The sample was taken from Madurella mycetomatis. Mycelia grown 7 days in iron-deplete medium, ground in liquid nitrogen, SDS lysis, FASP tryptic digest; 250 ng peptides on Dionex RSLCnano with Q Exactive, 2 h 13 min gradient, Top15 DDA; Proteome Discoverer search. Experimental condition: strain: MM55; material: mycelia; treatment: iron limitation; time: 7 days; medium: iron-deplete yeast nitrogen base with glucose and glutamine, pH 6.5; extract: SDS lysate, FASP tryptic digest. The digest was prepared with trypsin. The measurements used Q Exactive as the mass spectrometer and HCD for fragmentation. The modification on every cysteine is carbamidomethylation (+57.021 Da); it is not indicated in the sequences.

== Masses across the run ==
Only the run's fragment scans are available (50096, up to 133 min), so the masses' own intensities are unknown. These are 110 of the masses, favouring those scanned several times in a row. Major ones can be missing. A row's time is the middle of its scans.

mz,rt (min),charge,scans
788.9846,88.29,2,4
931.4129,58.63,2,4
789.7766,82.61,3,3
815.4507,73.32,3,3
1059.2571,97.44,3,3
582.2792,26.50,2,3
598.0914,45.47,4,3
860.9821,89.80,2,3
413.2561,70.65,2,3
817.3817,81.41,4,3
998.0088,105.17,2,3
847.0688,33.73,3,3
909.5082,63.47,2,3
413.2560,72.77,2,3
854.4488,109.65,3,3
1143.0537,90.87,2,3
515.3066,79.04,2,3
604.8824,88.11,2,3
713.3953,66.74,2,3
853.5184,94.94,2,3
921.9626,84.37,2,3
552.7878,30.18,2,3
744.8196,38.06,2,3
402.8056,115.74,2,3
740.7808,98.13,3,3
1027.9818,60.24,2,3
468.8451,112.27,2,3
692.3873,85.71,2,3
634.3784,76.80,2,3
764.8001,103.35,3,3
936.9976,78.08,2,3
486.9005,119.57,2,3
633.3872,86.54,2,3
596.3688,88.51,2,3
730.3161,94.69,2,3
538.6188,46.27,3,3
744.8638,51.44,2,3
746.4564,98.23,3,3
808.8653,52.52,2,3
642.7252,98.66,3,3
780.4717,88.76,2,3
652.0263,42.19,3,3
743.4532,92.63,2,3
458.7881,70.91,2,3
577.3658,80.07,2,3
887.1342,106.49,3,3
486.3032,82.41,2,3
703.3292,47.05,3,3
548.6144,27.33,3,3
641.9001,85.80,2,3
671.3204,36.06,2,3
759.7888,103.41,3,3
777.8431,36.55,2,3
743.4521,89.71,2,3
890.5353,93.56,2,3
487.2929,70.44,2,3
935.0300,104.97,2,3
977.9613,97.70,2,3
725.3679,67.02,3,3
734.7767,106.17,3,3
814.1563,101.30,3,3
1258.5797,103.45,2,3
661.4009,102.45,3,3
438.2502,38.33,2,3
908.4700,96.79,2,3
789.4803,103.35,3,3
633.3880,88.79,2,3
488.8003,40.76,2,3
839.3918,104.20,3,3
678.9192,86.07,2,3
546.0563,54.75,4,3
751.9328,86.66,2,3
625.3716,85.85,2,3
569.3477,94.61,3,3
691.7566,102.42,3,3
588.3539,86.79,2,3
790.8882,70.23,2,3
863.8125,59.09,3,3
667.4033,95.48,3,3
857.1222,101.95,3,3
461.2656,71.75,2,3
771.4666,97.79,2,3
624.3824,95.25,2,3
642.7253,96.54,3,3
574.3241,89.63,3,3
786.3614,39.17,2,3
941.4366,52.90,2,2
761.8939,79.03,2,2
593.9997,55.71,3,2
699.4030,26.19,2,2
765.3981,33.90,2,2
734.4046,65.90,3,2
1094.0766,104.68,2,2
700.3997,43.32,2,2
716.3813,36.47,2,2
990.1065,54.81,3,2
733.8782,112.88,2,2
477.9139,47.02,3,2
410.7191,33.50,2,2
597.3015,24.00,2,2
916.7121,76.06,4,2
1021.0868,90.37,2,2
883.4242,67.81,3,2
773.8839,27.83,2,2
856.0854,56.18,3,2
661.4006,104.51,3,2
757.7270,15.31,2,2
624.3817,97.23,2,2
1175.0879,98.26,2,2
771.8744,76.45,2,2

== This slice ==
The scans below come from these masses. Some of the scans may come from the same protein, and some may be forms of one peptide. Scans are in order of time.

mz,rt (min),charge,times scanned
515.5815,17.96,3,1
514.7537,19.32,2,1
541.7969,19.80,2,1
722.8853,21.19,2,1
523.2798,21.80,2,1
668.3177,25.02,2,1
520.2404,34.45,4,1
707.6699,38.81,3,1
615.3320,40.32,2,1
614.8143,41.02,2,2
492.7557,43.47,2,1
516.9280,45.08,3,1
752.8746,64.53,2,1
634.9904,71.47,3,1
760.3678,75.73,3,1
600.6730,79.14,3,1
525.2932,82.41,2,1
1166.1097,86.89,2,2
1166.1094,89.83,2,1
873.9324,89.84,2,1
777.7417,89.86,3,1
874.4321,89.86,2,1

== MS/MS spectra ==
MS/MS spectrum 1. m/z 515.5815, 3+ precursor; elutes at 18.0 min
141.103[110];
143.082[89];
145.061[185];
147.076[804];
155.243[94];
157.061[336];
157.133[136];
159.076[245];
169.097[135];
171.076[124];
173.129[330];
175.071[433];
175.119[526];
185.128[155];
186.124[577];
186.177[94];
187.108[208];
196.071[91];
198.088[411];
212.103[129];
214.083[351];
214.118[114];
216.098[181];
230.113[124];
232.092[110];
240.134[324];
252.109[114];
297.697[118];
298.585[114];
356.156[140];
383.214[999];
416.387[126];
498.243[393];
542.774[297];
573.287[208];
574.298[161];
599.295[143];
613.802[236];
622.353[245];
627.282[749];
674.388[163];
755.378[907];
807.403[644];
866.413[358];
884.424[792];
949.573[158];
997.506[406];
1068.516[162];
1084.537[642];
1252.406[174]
Proposed peptide: SSGSAASLEKEDHAR (high, 99%)
Protein: Sterol 24-C-methyltransferase (MMYC01_206857, A0A175VZF3)
Labelled peaks:
int. AA	143.082
int. SG	145.061
a2+	147.076
b2-H2O+	157.061
int. SA	159.076
b2+	175.071
y1+	175.119
int. GSA-H2O	198.088
int. SAA-H2O	212.103
b3-H2O+	214.083
int. GSA	216.098
int. SAA	230.113
b3+	232.092
y3+	383.214
y4+	498.243
y9++	542.774
y11++	613.802
y5+	627.282
y6+	755.378
y7-H2O+	866.413
y7+	884.424
y8+	997.506
y9+	1084.537

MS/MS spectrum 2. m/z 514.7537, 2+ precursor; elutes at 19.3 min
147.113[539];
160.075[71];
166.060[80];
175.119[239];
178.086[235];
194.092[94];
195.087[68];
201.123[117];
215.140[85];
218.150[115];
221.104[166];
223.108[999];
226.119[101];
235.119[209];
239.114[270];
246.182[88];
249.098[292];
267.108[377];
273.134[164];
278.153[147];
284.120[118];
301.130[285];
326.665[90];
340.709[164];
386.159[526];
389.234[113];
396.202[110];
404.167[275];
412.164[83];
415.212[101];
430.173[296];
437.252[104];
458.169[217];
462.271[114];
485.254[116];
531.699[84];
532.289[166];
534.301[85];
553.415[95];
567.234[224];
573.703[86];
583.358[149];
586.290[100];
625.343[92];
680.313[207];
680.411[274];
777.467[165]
Proposed peptide: HEHYLAMK (high, 99%)
Protein: Sterol 24-C-methyltransferase (MMYC01_206857, A0A175VZF3)
Labelled peaks:
y1+	147.113
a2+	239.114
b2-H2O+	249.098
b2+	267.108
y2+	278.153
b4++	284.120
b3-H2O+	386.159
b3+	404.167
int. EHY-H2O	412.164
int. EHY	430.173
y4+	462.271
int. HYLA	485.254
b4+	567.234
y5+	625.343
b5+	680.313

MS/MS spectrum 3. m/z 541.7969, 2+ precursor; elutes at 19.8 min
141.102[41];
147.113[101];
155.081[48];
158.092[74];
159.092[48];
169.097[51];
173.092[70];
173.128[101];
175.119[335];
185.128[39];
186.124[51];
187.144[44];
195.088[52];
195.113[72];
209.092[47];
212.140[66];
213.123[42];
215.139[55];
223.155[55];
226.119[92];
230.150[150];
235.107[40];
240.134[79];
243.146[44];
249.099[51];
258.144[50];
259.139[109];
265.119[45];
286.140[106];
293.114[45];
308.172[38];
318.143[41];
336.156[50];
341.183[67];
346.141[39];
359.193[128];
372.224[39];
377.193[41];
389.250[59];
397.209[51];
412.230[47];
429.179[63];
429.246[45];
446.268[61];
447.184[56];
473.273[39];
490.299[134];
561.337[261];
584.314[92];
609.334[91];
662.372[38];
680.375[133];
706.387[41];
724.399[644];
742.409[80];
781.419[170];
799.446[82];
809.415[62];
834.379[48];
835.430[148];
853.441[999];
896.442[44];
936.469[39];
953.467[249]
Proposed peptide: TKEYATLTR (high, 99%)
Protein: Sterol 24-C-methyltransferase (MMYC01_206857, A0A175VZF3)
Labelled peaks:
int. AT-H2O	155.081
y1-NH3+	158.092
int. AT	173.092
y1+	175.119
int. TL-CO	187.144
b2-H2O+	212.140
b2-NH3+	213.123
int. TL	215.139
b2+	230.150
int. YA	235.107
int. KE-H2O	240.134
int. KE	258.144
y2-NH3+	259.139
int. EY-CO	265.119
int. EY	293.114
int. YAT-H2O	318.143
int. YAT	336.156
b3-H2O+	341.183
b3+	359.193
y3-NH3+	372.224
y3+	389.250
y4-NH3+	473.273
y4+	490.299
y5+	561.337
y6-H2O+	706.387
y6+	724.399
y7-H2O+	835.430
y7+	853.441

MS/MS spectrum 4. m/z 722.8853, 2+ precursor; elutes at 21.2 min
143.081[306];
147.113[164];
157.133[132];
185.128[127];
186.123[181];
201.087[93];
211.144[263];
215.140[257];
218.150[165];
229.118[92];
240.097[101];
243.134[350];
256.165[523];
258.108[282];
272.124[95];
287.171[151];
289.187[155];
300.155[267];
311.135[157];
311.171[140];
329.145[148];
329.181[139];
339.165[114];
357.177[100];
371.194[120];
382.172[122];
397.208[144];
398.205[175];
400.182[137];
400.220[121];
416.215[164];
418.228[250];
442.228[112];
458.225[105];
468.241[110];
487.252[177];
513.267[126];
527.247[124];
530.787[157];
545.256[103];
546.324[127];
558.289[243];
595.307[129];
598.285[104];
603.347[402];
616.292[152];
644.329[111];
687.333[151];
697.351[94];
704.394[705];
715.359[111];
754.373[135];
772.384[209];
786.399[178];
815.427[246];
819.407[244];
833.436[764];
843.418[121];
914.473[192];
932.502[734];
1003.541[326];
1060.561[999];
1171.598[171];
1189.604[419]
Proposed peptide: AALEGAVETGKEAAK (high, 99%)
Protein: Mitochondrial pyruvate carrier (MMYC01_202949, A0A175WBF3)
Labelled peaks:
b2+	143.081
y1+	147.113
int. AL-CO	157.133
int. AL	185.128
int. GK	186.123
int. EA	201.087
int. LE-CO	215.140
y2+	218.150
int. VE	229.118
int. EGA-H2O	240.097
int. LE	243.134
b3+	256.165
int. EGA	258.108
int. EAA	272.124
int. TGK	287.171
y3+	289.187
int. LEG	300.155
int. KEA-H2O	311.171
int. KEA	329.181
int. EGAV	357.177
int. ALEG	371.194
y4-H2O+	400.220
int. ETGK	416.215
y4+	418.228
b5+	442.228
b6+	513.267
y11++	530.787
y5+	546.324
y12++	595.307
y6+	603.347
y7+	704.394
y8-H2O+	815.427
y8+	833.436
y9+	932.502
y10+	1003.541
y11+	1060.561
y12-H2O+	1171.598
y12+	1189.604

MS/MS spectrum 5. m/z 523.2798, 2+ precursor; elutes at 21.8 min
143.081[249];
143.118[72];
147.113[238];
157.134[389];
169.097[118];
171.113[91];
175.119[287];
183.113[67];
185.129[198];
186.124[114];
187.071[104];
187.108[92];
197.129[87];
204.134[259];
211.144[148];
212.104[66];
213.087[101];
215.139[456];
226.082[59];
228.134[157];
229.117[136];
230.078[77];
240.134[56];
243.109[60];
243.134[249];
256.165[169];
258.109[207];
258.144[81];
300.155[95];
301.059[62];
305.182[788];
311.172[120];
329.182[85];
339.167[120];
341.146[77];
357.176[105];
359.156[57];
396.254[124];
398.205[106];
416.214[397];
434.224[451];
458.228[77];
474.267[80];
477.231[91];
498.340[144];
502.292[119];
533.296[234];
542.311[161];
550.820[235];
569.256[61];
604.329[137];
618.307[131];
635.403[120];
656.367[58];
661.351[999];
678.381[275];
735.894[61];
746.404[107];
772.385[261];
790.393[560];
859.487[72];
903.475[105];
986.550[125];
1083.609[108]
Relative to scan 4, this peptide measures about 399.21 Da lighter. Recurring here: that scan's b2+, b3+ and y1+. Moved by the same mass: that scan's y6+ to 204.134 (y2+ here), y7+ to 305.182 (y3+ here), y8+ to 434.224 (y4+ here), y9+ to 533.296 (y5+ here), y10+ to 604.329 (y6+ here).
Proposed peptide: AALEGAVETGK (high, 99%)
Protein: Mitochondrial pyruvate carrier (MMYC01_202949, A0A175WBF3)
Labelled peaks:
b2+	143.081
int. AV-CO	143.118
y1+	147.113
int. AL-CO	157.134
int. AV	171.113
int. AL	185.129
y2-H2O+	186.124
int. EG	187.071
y2-NH3+	187.108
y2+	204.134
int. LE-CO	215.139
int. GAV	228.134
int. VE	229.117
int. LE	243.134
b3+	256.165
int. EGA	258.109
y5-H2O++	258.144
int. LEG	300.155
y3+	305.182
int. EGAV	357.176
y4-H2O+	416.214
y4+	434.224
y5+	533.296
y6+	604.329
y7+	661.351
y8-H2O+	772.385
y8+	790.393
y9+	903.475

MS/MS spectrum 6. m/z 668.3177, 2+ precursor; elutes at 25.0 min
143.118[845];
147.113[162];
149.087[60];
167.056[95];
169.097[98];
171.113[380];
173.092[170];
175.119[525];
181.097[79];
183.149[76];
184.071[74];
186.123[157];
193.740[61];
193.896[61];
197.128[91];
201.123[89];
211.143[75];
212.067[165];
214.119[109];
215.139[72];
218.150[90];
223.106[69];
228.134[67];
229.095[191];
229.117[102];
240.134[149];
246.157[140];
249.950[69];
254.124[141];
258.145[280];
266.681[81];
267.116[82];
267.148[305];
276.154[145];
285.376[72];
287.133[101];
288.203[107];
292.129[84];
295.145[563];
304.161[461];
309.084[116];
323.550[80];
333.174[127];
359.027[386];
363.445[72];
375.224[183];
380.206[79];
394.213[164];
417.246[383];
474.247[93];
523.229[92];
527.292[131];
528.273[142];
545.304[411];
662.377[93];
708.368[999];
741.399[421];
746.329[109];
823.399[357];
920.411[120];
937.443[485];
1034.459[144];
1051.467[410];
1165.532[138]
Proposed peptide: GLNNNDYQIER (high, 99%)
Protein: Sterol 24-C-methyltransferase (MMYC01_206857, A0A175VZF3)
Labelled peaks:
a2+	143.118
b2+	171.113
y1+	175.119
int. LN	228.134
int. NN	229.095
b3-H2O+	267.148
y2-NH3+	287.133
int. YQ	292.129
y2+	304.161
y3+	417.246
y4-H2O+	527.292
y4-NH3+	528.273
y4+	545.304
y5+	708.368
y6+	823.399
y7-NH3+	920.411
y7+	937.443
y8-NH3+	1034.459
y9+	1165.532

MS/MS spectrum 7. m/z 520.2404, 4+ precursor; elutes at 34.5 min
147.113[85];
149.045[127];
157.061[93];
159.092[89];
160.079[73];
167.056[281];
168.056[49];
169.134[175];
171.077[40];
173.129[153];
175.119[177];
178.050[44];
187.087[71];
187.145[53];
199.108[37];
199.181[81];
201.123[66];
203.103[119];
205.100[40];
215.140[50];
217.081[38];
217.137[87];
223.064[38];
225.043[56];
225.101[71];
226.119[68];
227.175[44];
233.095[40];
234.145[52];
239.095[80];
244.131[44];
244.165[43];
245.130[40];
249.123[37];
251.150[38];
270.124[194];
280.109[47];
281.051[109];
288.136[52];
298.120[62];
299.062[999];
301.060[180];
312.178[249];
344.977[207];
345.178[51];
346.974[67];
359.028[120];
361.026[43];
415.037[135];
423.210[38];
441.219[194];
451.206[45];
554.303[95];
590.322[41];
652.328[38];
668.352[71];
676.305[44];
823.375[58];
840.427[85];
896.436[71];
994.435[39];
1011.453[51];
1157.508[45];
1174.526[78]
Proposed peptide: EWLMTDKYDNNNLEHR (high, 99%)
Protein: Sterol 24-C-methyltransferase (MMYC01_206857, A0A175VZF3)
Labelled peaks:
immonium W	159.092
y1+	175.119
a2+	288.136
b2-H2O+	298.120
y2+	312.178
int. TDK	345.178
y3-H2O+	423.210
y3+	441.219
y4+	554.303
y5+	668.352
y7+	896.436
y8-NH3+	994.435
y8+	1011.453
y9-NH3+	1157.508
y9+	1174.526

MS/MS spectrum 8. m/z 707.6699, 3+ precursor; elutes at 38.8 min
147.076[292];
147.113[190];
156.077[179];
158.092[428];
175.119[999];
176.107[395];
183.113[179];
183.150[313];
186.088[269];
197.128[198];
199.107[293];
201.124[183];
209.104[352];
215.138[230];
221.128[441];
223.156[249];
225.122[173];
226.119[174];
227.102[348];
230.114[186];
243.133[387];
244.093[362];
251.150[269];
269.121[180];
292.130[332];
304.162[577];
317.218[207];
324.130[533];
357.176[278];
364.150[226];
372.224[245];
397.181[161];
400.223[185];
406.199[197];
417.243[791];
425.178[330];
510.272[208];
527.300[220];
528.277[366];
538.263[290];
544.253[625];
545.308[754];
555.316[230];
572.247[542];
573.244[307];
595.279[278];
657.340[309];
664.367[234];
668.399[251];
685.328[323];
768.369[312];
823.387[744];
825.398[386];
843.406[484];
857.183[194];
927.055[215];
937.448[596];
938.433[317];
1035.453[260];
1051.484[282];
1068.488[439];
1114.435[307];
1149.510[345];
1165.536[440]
Relative to scan 6, this peptide measures about 785.37 Da heavier. Shared peaks include scan 6's y1+, y2+, y3+, y4+, y6+, y7+ and y9+.
Proposed peptide: FTDAHITGLNNNDYQIER (high, 99%)
Protein: Sterol 24-C-methyltransferase (MMYC01_206857, A0A175VZF3)
Labelled peaks:
y1-NH3+	158.092
y1+	175.119
int. IT-H2O	197.128
int. AH	209.104
int. IT	215.138
a2+	221.128
int. HI-CO	223.156
int. IE-H2O	225.122
int. IE	243.133
int. HI	251.150
int. YQ	292.130
y2+	304.162
int. DAH	324.130
b3+	364.150
y3-NH3+	400.223
y3+	417.243
int. TDAH	425.178
y4-H2O+	527.300
y4-NH3+	528.277
a5+	544.253
y4+	545.308
b5+	572.247
a6+	657.340
b6+	685.328
b7-H2O+	768.369
y6+	823.387
b8-H2O+	825.398
b8+	843.406
y7+	937.448
y8+	1051.484
y9+	1165.536

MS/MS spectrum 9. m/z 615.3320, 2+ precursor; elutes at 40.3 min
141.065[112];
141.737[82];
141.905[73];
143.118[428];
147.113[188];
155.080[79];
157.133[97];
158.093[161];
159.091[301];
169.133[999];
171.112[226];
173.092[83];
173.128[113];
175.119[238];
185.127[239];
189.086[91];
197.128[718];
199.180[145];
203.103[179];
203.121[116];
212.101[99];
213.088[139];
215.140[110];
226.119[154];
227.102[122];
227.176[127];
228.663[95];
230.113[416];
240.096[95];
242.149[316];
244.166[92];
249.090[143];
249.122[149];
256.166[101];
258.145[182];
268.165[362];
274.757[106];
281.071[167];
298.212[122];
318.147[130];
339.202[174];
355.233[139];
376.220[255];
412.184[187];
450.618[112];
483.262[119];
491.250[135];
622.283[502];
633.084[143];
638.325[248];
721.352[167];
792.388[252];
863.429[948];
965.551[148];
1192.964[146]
Proposed peptide: GIPVAAVMDTQK (high, 99%)
Protein: Mitochondrial pyruvate carrier (MMYC01_202949, A0A175WBF3)
Labelled peaks:
a2+	143.118
y1+	147.113
b2+	171.112
int. VAA	242.149
y2-NH3+	258.145
b3+	268.165
int. PVAA	339.202
y3+	376.220
y4+	491.250
y5+	622.283
y6+	721.352
y7+	792.388
y8+	863.429

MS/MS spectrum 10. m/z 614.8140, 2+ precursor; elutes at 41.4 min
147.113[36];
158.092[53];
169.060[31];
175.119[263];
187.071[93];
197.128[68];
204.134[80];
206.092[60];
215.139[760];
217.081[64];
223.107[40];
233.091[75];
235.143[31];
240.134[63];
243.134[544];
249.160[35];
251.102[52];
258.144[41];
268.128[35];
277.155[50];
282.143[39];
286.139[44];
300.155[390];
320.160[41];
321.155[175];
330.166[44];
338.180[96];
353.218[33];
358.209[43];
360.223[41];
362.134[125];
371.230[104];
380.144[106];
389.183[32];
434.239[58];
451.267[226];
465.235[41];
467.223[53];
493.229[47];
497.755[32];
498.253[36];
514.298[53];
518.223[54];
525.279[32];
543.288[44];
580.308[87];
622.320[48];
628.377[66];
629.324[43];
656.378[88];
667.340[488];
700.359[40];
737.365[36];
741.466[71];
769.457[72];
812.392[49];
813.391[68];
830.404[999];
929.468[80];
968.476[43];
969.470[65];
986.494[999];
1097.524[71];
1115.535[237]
Proposed peptide: LEGVYSEIYR (high, 99%)
Protein: Sterol 24-C-methyltransferase (MMYC01_206857, A0A175VZF3)
Labelled peaks:
y1-NH3+	158.092
int. EG-H2O	169.060
y1+	175.119
int. EG	187.071
a2+	215.139
int. SE	217.081
int. YS-CO	223.107
int. YS-H2O	233.091
b2+	243.134
int. IY-CO	249.160
int. YS	251.102
int. EGV-H2O	268.128
int. IY	277.155
b3-H2O+	282.143
int. EGV	286.139
b3+	300.155
int. GVY	320.160
y2-NH3+	321.155
int. SEI	330.166
y2+	338.180
int. YSE-H2O	362.134
int. YSE	380.144
y3-NH3+	434.239
y3+	451.267
y7++	465.235
int. YSEI	493.229
y4+	580.308
y5+	667.340
y6-H2O+	812.392
y6+	830.404
y7+	929.468
y8-H2O+	968.476
y8-NH3+	969.470
y8+	986.494
y9-H2O+	1097.524
y9+	1115.535

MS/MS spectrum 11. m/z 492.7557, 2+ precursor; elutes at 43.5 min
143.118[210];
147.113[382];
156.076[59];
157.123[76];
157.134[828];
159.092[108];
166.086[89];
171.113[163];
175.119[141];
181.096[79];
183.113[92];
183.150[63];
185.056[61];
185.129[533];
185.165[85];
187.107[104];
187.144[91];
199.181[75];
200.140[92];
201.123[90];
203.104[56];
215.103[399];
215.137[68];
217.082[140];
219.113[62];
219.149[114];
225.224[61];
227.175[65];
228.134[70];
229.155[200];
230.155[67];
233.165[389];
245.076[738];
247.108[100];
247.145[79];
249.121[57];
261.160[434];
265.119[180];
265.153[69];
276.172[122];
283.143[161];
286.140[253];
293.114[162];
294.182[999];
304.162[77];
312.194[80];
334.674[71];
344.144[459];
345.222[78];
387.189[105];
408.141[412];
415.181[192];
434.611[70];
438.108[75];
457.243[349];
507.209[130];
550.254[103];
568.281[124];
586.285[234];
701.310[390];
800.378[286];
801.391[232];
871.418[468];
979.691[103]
Proposed peptide: IAVDEYFK (high, 99%)
Protein: Sterol 24-C-methyltransferase (MMYC01_206857, A0A175VZF3)
Labelled peaks:
y1+	147.113
a2+	157.134
b2+	185.129
y2-H2O+	276.172
int. AVD	286.140
y2+	294.182
int. VDE	344.144
int. DEY	408.141
int. AVDE	415.181
y3+	457.243
int. VDEY	507.209
y4-H2O+	568.281
y4+	586.285
y5+	701.310
y6+	800.378
y7+	871.418

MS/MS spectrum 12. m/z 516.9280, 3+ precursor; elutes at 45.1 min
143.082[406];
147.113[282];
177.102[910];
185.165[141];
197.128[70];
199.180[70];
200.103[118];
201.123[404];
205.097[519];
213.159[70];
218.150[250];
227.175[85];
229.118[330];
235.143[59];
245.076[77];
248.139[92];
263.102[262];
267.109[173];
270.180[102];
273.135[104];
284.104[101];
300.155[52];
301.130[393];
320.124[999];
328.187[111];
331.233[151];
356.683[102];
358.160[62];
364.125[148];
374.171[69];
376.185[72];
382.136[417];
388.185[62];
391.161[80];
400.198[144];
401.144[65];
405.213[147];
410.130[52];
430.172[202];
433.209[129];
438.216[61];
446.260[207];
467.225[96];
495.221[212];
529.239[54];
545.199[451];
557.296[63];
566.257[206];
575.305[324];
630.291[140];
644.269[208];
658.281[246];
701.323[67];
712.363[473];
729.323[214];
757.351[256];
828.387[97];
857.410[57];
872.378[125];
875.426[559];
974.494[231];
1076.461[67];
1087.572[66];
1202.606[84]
Proposed peptide: AAGFDLVYHEDLAK (high, 99%)
Protein: Sterol 24-C-methyltransferase (MMYC01_206857, A0A175VZF3)
Labelled peaks:
b2+	143.082
y1+	147.113
b3+	200.103
y2-NH3+	201.123
y2+	218.150
int. DLA	300.155
int. GFD	320.124
int. DLV	328.187
y3+	331.233
y6++	356.683
int. EDL	358.160
int. HED-H2O	364.125
int. FDL	376.185
int. HED	382.136
int. AGFD	391.161
int. VYH	400.198
int. YHE	430.172
int. GFDL	433.209
y7++	438.216
y4+	446.260
int. HEDL	495.221
int. VYHE	529.239
int. YHED	545.199
y5-H2O+	557.296
y5+	575.305
y6+	712.363
y7-H2O+	857.410
y7+	875.426
y8+	974.494
y9+	1087.572
y10+	1202.606

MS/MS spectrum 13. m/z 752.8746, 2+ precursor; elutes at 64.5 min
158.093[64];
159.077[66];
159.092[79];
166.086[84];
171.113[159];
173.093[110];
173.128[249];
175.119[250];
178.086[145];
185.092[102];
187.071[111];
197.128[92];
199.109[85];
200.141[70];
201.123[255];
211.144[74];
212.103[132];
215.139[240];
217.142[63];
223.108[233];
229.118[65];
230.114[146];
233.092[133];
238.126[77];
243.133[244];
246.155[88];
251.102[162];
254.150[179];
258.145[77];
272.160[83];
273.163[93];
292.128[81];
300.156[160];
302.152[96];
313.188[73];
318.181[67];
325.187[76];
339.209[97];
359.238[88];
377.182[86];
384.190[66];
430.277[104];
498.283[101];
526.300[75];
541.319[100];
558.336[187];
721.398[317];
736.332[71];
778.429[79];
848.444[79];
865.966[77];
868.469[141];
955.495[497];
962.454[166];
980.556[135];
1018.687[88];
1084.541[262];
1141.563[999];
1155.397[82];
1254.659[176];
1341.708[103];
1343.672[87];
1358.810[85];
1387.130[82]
Proposed peptide: YSIGESFYQAIAR (high, 99%)
Protein: Sterol 24-C-methyltransferase (MMYC01_206857, A0A175VZF3)
Labelled peaks:
y1-NH3+	158.093
int. GE-CO	159.077
int. IG	171.113
int. SI-CO	173.128
y1+	175.119
int. GE	187.071
int. SI	201.123
a2+	223.108
b2-H2O+	233.092
y2+	246.155
b2+	251.102
int. SIG	258.145
int. YQ	292.128
int. IGE	300.156
int. QAI	313.188
y3+	359.238
y4+	430.277
y5+	558.336
y6+	721.398
y7+	868.469
y8+	955.495
y9+	1084.541
y10+	1141.563
y11+	1254.659

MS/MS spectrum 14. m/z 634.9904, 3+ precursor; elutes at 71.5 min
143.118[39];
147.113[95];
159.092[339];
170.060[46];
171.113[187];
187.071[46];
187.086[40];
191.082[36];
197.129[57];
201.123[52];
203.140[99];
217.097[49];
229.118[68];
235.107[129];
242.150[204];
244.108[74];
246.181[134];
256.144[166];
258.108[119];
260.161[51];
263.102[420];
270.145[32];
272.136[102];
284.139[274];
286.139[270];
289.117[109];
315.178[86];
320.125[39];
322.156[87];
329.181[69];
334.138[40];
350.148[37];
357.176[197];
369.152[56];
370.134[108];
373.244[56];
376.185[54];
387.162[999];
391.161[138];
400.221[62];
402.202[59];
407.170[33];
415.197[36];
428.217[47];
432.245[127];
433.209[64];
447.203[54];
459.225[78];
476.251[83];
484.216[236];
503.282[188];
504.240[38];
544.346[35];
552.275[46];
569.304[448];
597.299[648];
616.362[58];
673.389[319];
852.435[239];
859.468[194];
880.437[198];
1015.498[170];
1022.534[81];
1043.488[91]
Proposed peptide: RDDPIPWYWGIAGEVK with an M+1 precursor (high, 99%)
Protein: Sterol 24-C-methyltransferase (MMYC01_206857, A0A175VZF3)
Labelled peaks:
int. GI-CO	143.118
y1+	147.113
immonium W	159.092
int. GI	171.113
int. GE	187.071
int. EV-CO	201.123
int. EV	229.118
int. GIA	242.150
int. WG	244.108
y2+	246.181
int. PW-CO	256.144
int. AGE	258.108
b2+	272.136
int. PW	284.139
int. GEV	286.139
int. WY-CO	322.156
int. WY	350.148
int. AGEV	357.176
b3-H2O+	369.152
b3-NH3+	370.134
b3+	387.162
int. YWG	407.170
y4+	432.245
int. PWY	447.203
b4+	484.216
y5+	503.282
a5+	569.304
b5+	597.299
y6+	616.362
y7+	673.389
a7+	852.435
y8+	859.468
b7+	880.437
a8+	1015.498
y9+	1022.534
b8+	1043.488

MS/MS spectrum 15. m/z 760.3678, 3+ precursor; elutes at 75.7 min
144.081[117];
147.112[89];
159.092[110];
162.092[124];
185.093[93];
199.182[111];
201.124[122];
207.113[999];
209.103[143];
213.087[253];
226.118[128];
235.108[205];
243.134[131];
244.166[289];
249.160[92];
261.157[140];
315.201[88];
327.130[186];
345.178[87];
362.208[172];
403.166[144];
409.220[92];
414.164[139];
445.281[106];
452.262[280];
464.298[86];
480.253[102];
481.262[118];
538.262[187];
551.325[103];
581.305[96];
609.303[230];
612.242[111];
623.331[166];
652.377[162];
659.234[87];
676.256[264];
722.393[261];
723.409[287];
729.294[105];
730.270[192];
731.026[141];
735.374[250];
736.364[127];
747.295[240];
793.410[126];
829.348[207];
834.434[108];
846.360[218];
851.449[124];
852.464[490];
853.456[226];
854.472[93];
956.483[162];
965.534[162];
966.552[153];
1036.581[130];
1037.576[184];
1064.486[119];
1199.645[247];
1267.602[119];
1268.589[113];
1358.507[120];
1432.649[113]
Proposed peptide: SFPDNSFDAVYAIEATVHAPK (high, 99%)
Protein: Sterol 24-C-methyltransferase (MMYC01_206857, A0A175VZF3)
Labelled peaks:
y1+	147.112
a2+	207.113
b2+	235.108
y2+	244.166
y3+	315.201
int. PDN	327.130
y7++	362.208
int. ATVH	409.220
int. PDNS	414.164
y4+	452.262
y5+	551.325
y6+	652.377
int. PDNSFD	676.256
y7+	723.409
y8-H2O+	834.434
y8+	852.464
y9+	965.534
y10+	1036.581
y11+	1199.645

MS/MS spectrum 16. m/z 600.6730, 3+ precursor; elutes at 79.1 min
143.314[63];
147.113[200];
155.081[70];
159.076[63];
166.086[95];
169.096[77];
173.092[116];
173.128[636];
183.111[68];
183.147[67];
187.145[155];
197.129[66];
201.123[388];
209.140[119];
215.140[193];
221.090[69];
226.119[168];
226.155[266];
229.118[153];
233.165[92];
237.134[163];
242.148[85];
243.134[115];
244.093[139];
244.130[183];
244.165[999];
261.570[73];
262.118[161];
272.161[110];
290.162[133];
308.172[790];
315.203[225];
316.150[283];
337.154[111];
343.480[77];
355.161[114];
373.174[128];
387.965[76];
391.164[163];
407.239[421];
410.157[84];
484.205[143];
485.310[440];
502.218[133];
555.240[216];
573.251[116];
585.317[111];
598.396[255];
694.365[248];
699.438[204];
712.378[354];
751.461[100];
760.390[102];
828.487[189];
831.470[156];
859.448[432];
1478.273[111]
Proposed peptide: AVHVFTGFLETLGLAPK (high, 99%)
Protein: Sterol 24-C-methyltransferase (MMYC01_206857, A0A175VZF3)
Labelled peaks:
y1+	147.113
int. TG	159.076
int. AP	169.096
int. TL-CO	187.145
int. TL-H2O	197.129
int. VH-CO	209.140
int. TL	215.140
y2-H2O+	226.155
int. VH	237.134
int. GLA	242.148
int. LE	243.134
y2+	244.165
int. TLG	272.161
b3-H2O+	290.162
b3+	308.172
y3+	315.203
b4+	407.239
y5+	485.310
y6+	598.396
b7-H2O+	694.365
y7+	699.438
b7+	712.378
y8+	828.487
b8+	859.448

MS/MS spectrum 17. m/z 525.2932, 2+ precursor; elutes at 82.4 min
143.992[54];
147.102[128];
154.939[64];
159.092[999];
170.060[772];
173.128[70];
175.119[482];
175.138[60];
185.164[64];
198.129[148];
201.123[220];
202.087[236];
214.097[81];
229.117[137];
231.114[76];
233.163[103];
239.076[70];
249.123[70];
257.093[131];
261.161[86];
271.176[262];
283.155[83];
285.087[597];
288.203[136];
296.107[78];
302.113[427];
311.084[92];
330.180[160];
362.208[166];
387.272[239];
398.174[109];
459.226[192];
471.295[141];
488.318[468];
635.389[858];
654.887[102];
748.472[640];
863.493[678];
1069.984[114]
Proposed peptide: WDLFTVLR (high, 99%)
Protein: Sterol 24-C-methyltransferase (MMYC01_206857, A0A175VZF3)
Labelled peaks:
immonium W	159.092
int. TV-CO	173.128
y1+	175.119
int. TV	201.123
int. DL	229.117
int. FT-H2O	231.114
int. LF-CO	233.163
int. FT	249.123
int. LF	261.161
y2-NH3+	271.176
y2+	288.203
b2+	302.113
int. LFT	362.208
y3+	387.272
y4-NH3+	471.295
y4+	488.318
y5+	635.389
y6+	748.472
y7+	863.493

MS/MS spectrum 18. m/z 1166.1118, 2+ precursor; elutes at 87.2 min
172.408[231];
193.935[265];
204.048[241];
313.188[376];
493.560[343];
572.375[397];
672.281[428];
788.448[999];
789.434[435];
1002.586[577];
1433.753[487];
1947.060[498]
Proposed peptide: LAIEEGN[Deamidated]GISNMVTISEGLAAIK (low, 55%)
Protein: Sterol 24-C-methyltransferase (MMYC01_206857, A0A175VZF3), if the peptide is right
Labelled peaks:
int. GLAA	313.188
y6+	572.375
y8+	788.448
y10+	1002.586
y14+	1433.753

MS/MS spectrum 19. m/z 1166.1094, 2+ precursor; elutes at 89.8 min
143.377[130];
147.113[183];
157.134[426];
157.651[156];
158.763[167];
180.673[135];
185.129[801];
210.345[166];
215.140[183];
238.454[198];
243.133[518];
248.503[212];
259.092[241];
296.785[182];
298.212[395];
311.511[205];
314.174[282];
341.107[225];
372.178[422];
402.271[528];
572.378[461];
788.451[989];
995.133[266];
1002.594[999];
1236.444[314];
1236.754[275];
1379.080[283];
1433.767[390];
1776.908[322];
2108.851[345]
Proposed peptide: LAIEEGN[Deamidated]GISNMVTISEGLAAIK (fairly high, 90%)
Protein: Sterol 24-C-methyltransferase (MMYC01_206857, A0A175VZF3)
Labelled peaks:
y1+	147.113
a2+	157.134
b2+	185.129
int. TI	215.140
int. IE	243.133
int. EE	259.092
b3+	298.212
int. IEE	372.178
y4+	402.271
y6+	572.378
y8+	788.451
y14+	1433.767

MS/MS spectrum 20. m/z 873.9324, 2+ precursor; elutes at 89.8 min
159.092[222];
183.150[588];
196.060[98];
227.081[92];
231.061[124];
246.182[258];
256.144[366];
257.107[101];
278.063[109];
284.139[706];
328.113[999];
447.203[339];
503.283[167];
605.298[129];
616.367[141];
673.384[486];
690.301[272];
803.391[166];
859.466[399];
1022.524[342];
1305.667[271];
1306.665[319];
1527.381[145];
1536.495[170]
Proposed peptide: DDPIPWYWGIAGEVK with an M+1 precursor (high, 99%)
Protein: Sterol 24-C-methyltransferase (MMYC01_206857, A0A175VZF3)
Labelled peaks:
immonium W	159.092
b2+	231.061
y2+	246.182
int. PW-CO	256.144
int. PW	284.139
b3+	328.113
int. PWY	447.203
y5+	503.283
y6+	616.367
y7+	673.384
int. PWYWG	690.301
int. PWYWGI	803.391
y8+	859.466
y9+	1022.524
y11+	1305.667
y11+ iso1	1306.665

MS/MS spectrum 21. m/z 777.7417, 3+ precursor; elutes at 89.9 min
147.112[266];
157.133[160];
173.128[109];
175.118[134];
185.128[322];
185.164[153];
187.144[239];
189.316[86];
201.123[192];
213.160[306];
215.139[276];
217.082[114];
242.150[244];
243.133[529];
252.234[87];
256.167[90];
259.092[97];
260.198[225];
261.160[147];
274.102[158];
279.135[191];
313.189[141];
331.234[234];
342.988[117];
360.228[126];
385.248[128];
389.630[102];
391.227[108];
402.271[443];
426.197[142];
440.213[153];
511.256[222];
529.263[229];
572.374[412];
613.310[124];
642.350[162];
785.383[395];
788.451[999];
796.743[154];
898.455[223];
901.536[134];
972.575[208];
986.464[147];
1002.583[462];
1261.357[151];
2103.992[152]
Same neutral mass as scan 19, at another charge and at about the same time. Recurring here: scan 19's b2+, y1+, y4+, y6+ and y8+.
Proposed peptide: LAIEEGN[Deamidated]GISNMVTISEGLAAIK (fairly high, 85%)
Protein: Sterol 24-C-methyltransferase (MMYC01_206857, A0A175VZF3)
Labelled peaks:
y1+	147.112
a2+	157.133
int. IS-CO	173.128
b2+	185.128
int. TI-CO	187.144
int. IS	201.123
int. TI	215.139
int. SE	217.082
int. GLA	242.150
int. IE	243.133
int. LAA	256.167
int. EE	259.092
y2+	260.198
int. SEG	274.102
int. GLAA	313.189
y3+	331.234
y4-NH3+	385.248
y4+	402.271
y6+	572.374
y8+	788.451
b9+	898.455
y9+	901.536
y10+	1002.583

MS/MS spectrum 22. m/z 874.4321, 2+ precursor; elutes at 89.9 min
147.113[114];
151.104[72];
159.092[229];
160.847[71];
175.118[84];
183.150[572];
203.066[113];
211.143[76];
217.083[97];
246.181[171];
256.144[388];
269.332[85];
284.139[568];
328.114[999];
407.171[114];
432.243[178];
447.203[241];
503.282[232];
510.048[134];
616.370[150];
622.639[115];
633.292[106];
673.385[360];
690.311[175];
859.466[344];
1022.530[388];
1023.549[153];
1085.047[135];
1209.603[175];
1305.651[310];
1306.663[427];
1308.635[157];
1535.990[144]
Proposed peptide: DDPIPWYWGIAGEVK with an M+2 precursor (high, 99%)
Protein: Sterol 24-C-methyltransferase (MMYC01_206857, A0A175VZF3)
Labelled peaks:
y1+	147.113
immonium W	159.092
int. PI-CO	183.150
a2+	203.066
int. PI	211.143
y2+	246.181
int. PW-CO	256.144
int. PW	284.139
b3+	328.114
int. YWG	407.171
y4+	432.243
int. PWY	447.203
y5+	503.282
y6+	616.370
y7+	673.385
y8+	859.466
y9+	1022.530
y11+	1305.651
y11+ iso1	1306.663

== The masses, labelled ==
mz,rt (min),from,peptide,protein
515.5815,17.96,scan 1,SSGSAASLEKEDHAR,Sterol 24-C-methyltransferase (A0A175VZF3)
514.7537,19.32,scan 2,HEHYLAMK,Sterol 24-C-methyltransferase (A0A175VZF3)
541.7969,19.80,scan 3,TKEYATLTR,Sterol 24-C-methyltransferase (A0A175VZF3)
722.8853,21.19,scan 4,AALEGAVETGKEAAK,Mitochondrial pyruvate carrier (A0A175WBF3)
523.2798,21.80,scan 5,AALEGAVETGK,Mitochondrial pyruvate carrier (A0A175WBF3)
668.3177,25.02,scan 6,GLNNNDYQIER,Sterol 24-C-methyltransferase (A0A175VZF3)
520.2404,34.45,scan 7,EWLMTDKYDNNNLEHR,Sterol 24-C-methyltransferase (A0A175VZF3)
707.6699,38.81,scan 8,FTDAHITGLNNNDYQIER,Sterol 24-C-methyltransferase (A0A175VZF3)
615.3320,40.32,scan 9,GIPVAAVMDTQK,Mitochondrial pyruvate carrier (A0A175WBF3)
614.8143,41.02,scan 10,LEGVYSEIYR,Sterol 24-C-methyltransferase (A0A175VZF3)
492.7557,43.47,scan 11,IAVDEYFK,Sterol 24-C-methyltransferase (A0A175VZF3)
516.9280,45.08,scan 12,AAGFDLVYHEDLAK,Sterol 24-C-methyltransferase (A0A175VZF3)
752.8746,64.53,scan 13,YSIGESFYQAIAR,Sterol 24-C-methyltransferase (A0A175VZF3)
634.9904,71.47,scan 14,RDDPIPWYWGIAGEVK with an M+1 precursor,Sterol 24-C-methyltransferase (A0A175VZF3)
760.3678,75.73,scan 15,SFPDNSFDAVYAIEATVHAPK,Sterol 24-C-methyltransferase (A0A175VZF3)
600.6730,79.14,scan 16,AVHVFTGFLETLGLAPK,Sterol 24-C-methyltransferase (A0A175VZF3)
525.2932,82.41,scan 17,WDLFTVLR,Sterol 24-C-methyltransferase (A0A175VZF3)
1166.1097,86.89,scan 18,LAIEEGN[Deamidated]GISNMVTISEGLAAIK (uncertain),"Sterol 24-C-methyltransferase (A0A175VZF3), if the peptide is right"
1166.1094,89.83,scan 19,LAIEEGN[Deamidated]GISNMVTISEGLAAIK,Sterol 24-C-methyltransferase (A0A175VZF3)
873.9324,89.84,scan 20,DDPIPWYWGIAGEVK with an M+1 precursor,Sterol 24-C-methyltransferase (A0A175VZF3)
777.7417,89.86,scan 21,LAIEEGN[Deamidated]GISNMVTISEGLAAIK,Sterol 24-C-methyltransferase (A0A175VZF3)
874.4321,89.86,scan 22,DDPIPWYWGIAGEVK with an M+2 precursor,Sterol 24-C-methyltransferase (A0A175VZF3)

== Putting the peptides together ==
- Scans 1, 2, 3, 6, 7, 8, 10, 11, 12, 13, 14, 15, 16, 17, 19, 20, 21 and 22: 16 peptides of Sterol 24-C-methyltransferase (MMYC01_206857, A0A175VZF3). These scans cover residues 3-17, 49-56, 75-83, 106-126, 152-169, 194-224, 236-251, 255-307, 313-320 and 328-344 of its 382 residues. Scan 18 may belong here too.
- Scans 4, 5 and 9: 3 peptides of Mitochondrial pyruvate carrier (MMYC01_202949, A0A175WBF3). These scans cover residues 34-45 and 109-123 of its 136 residues.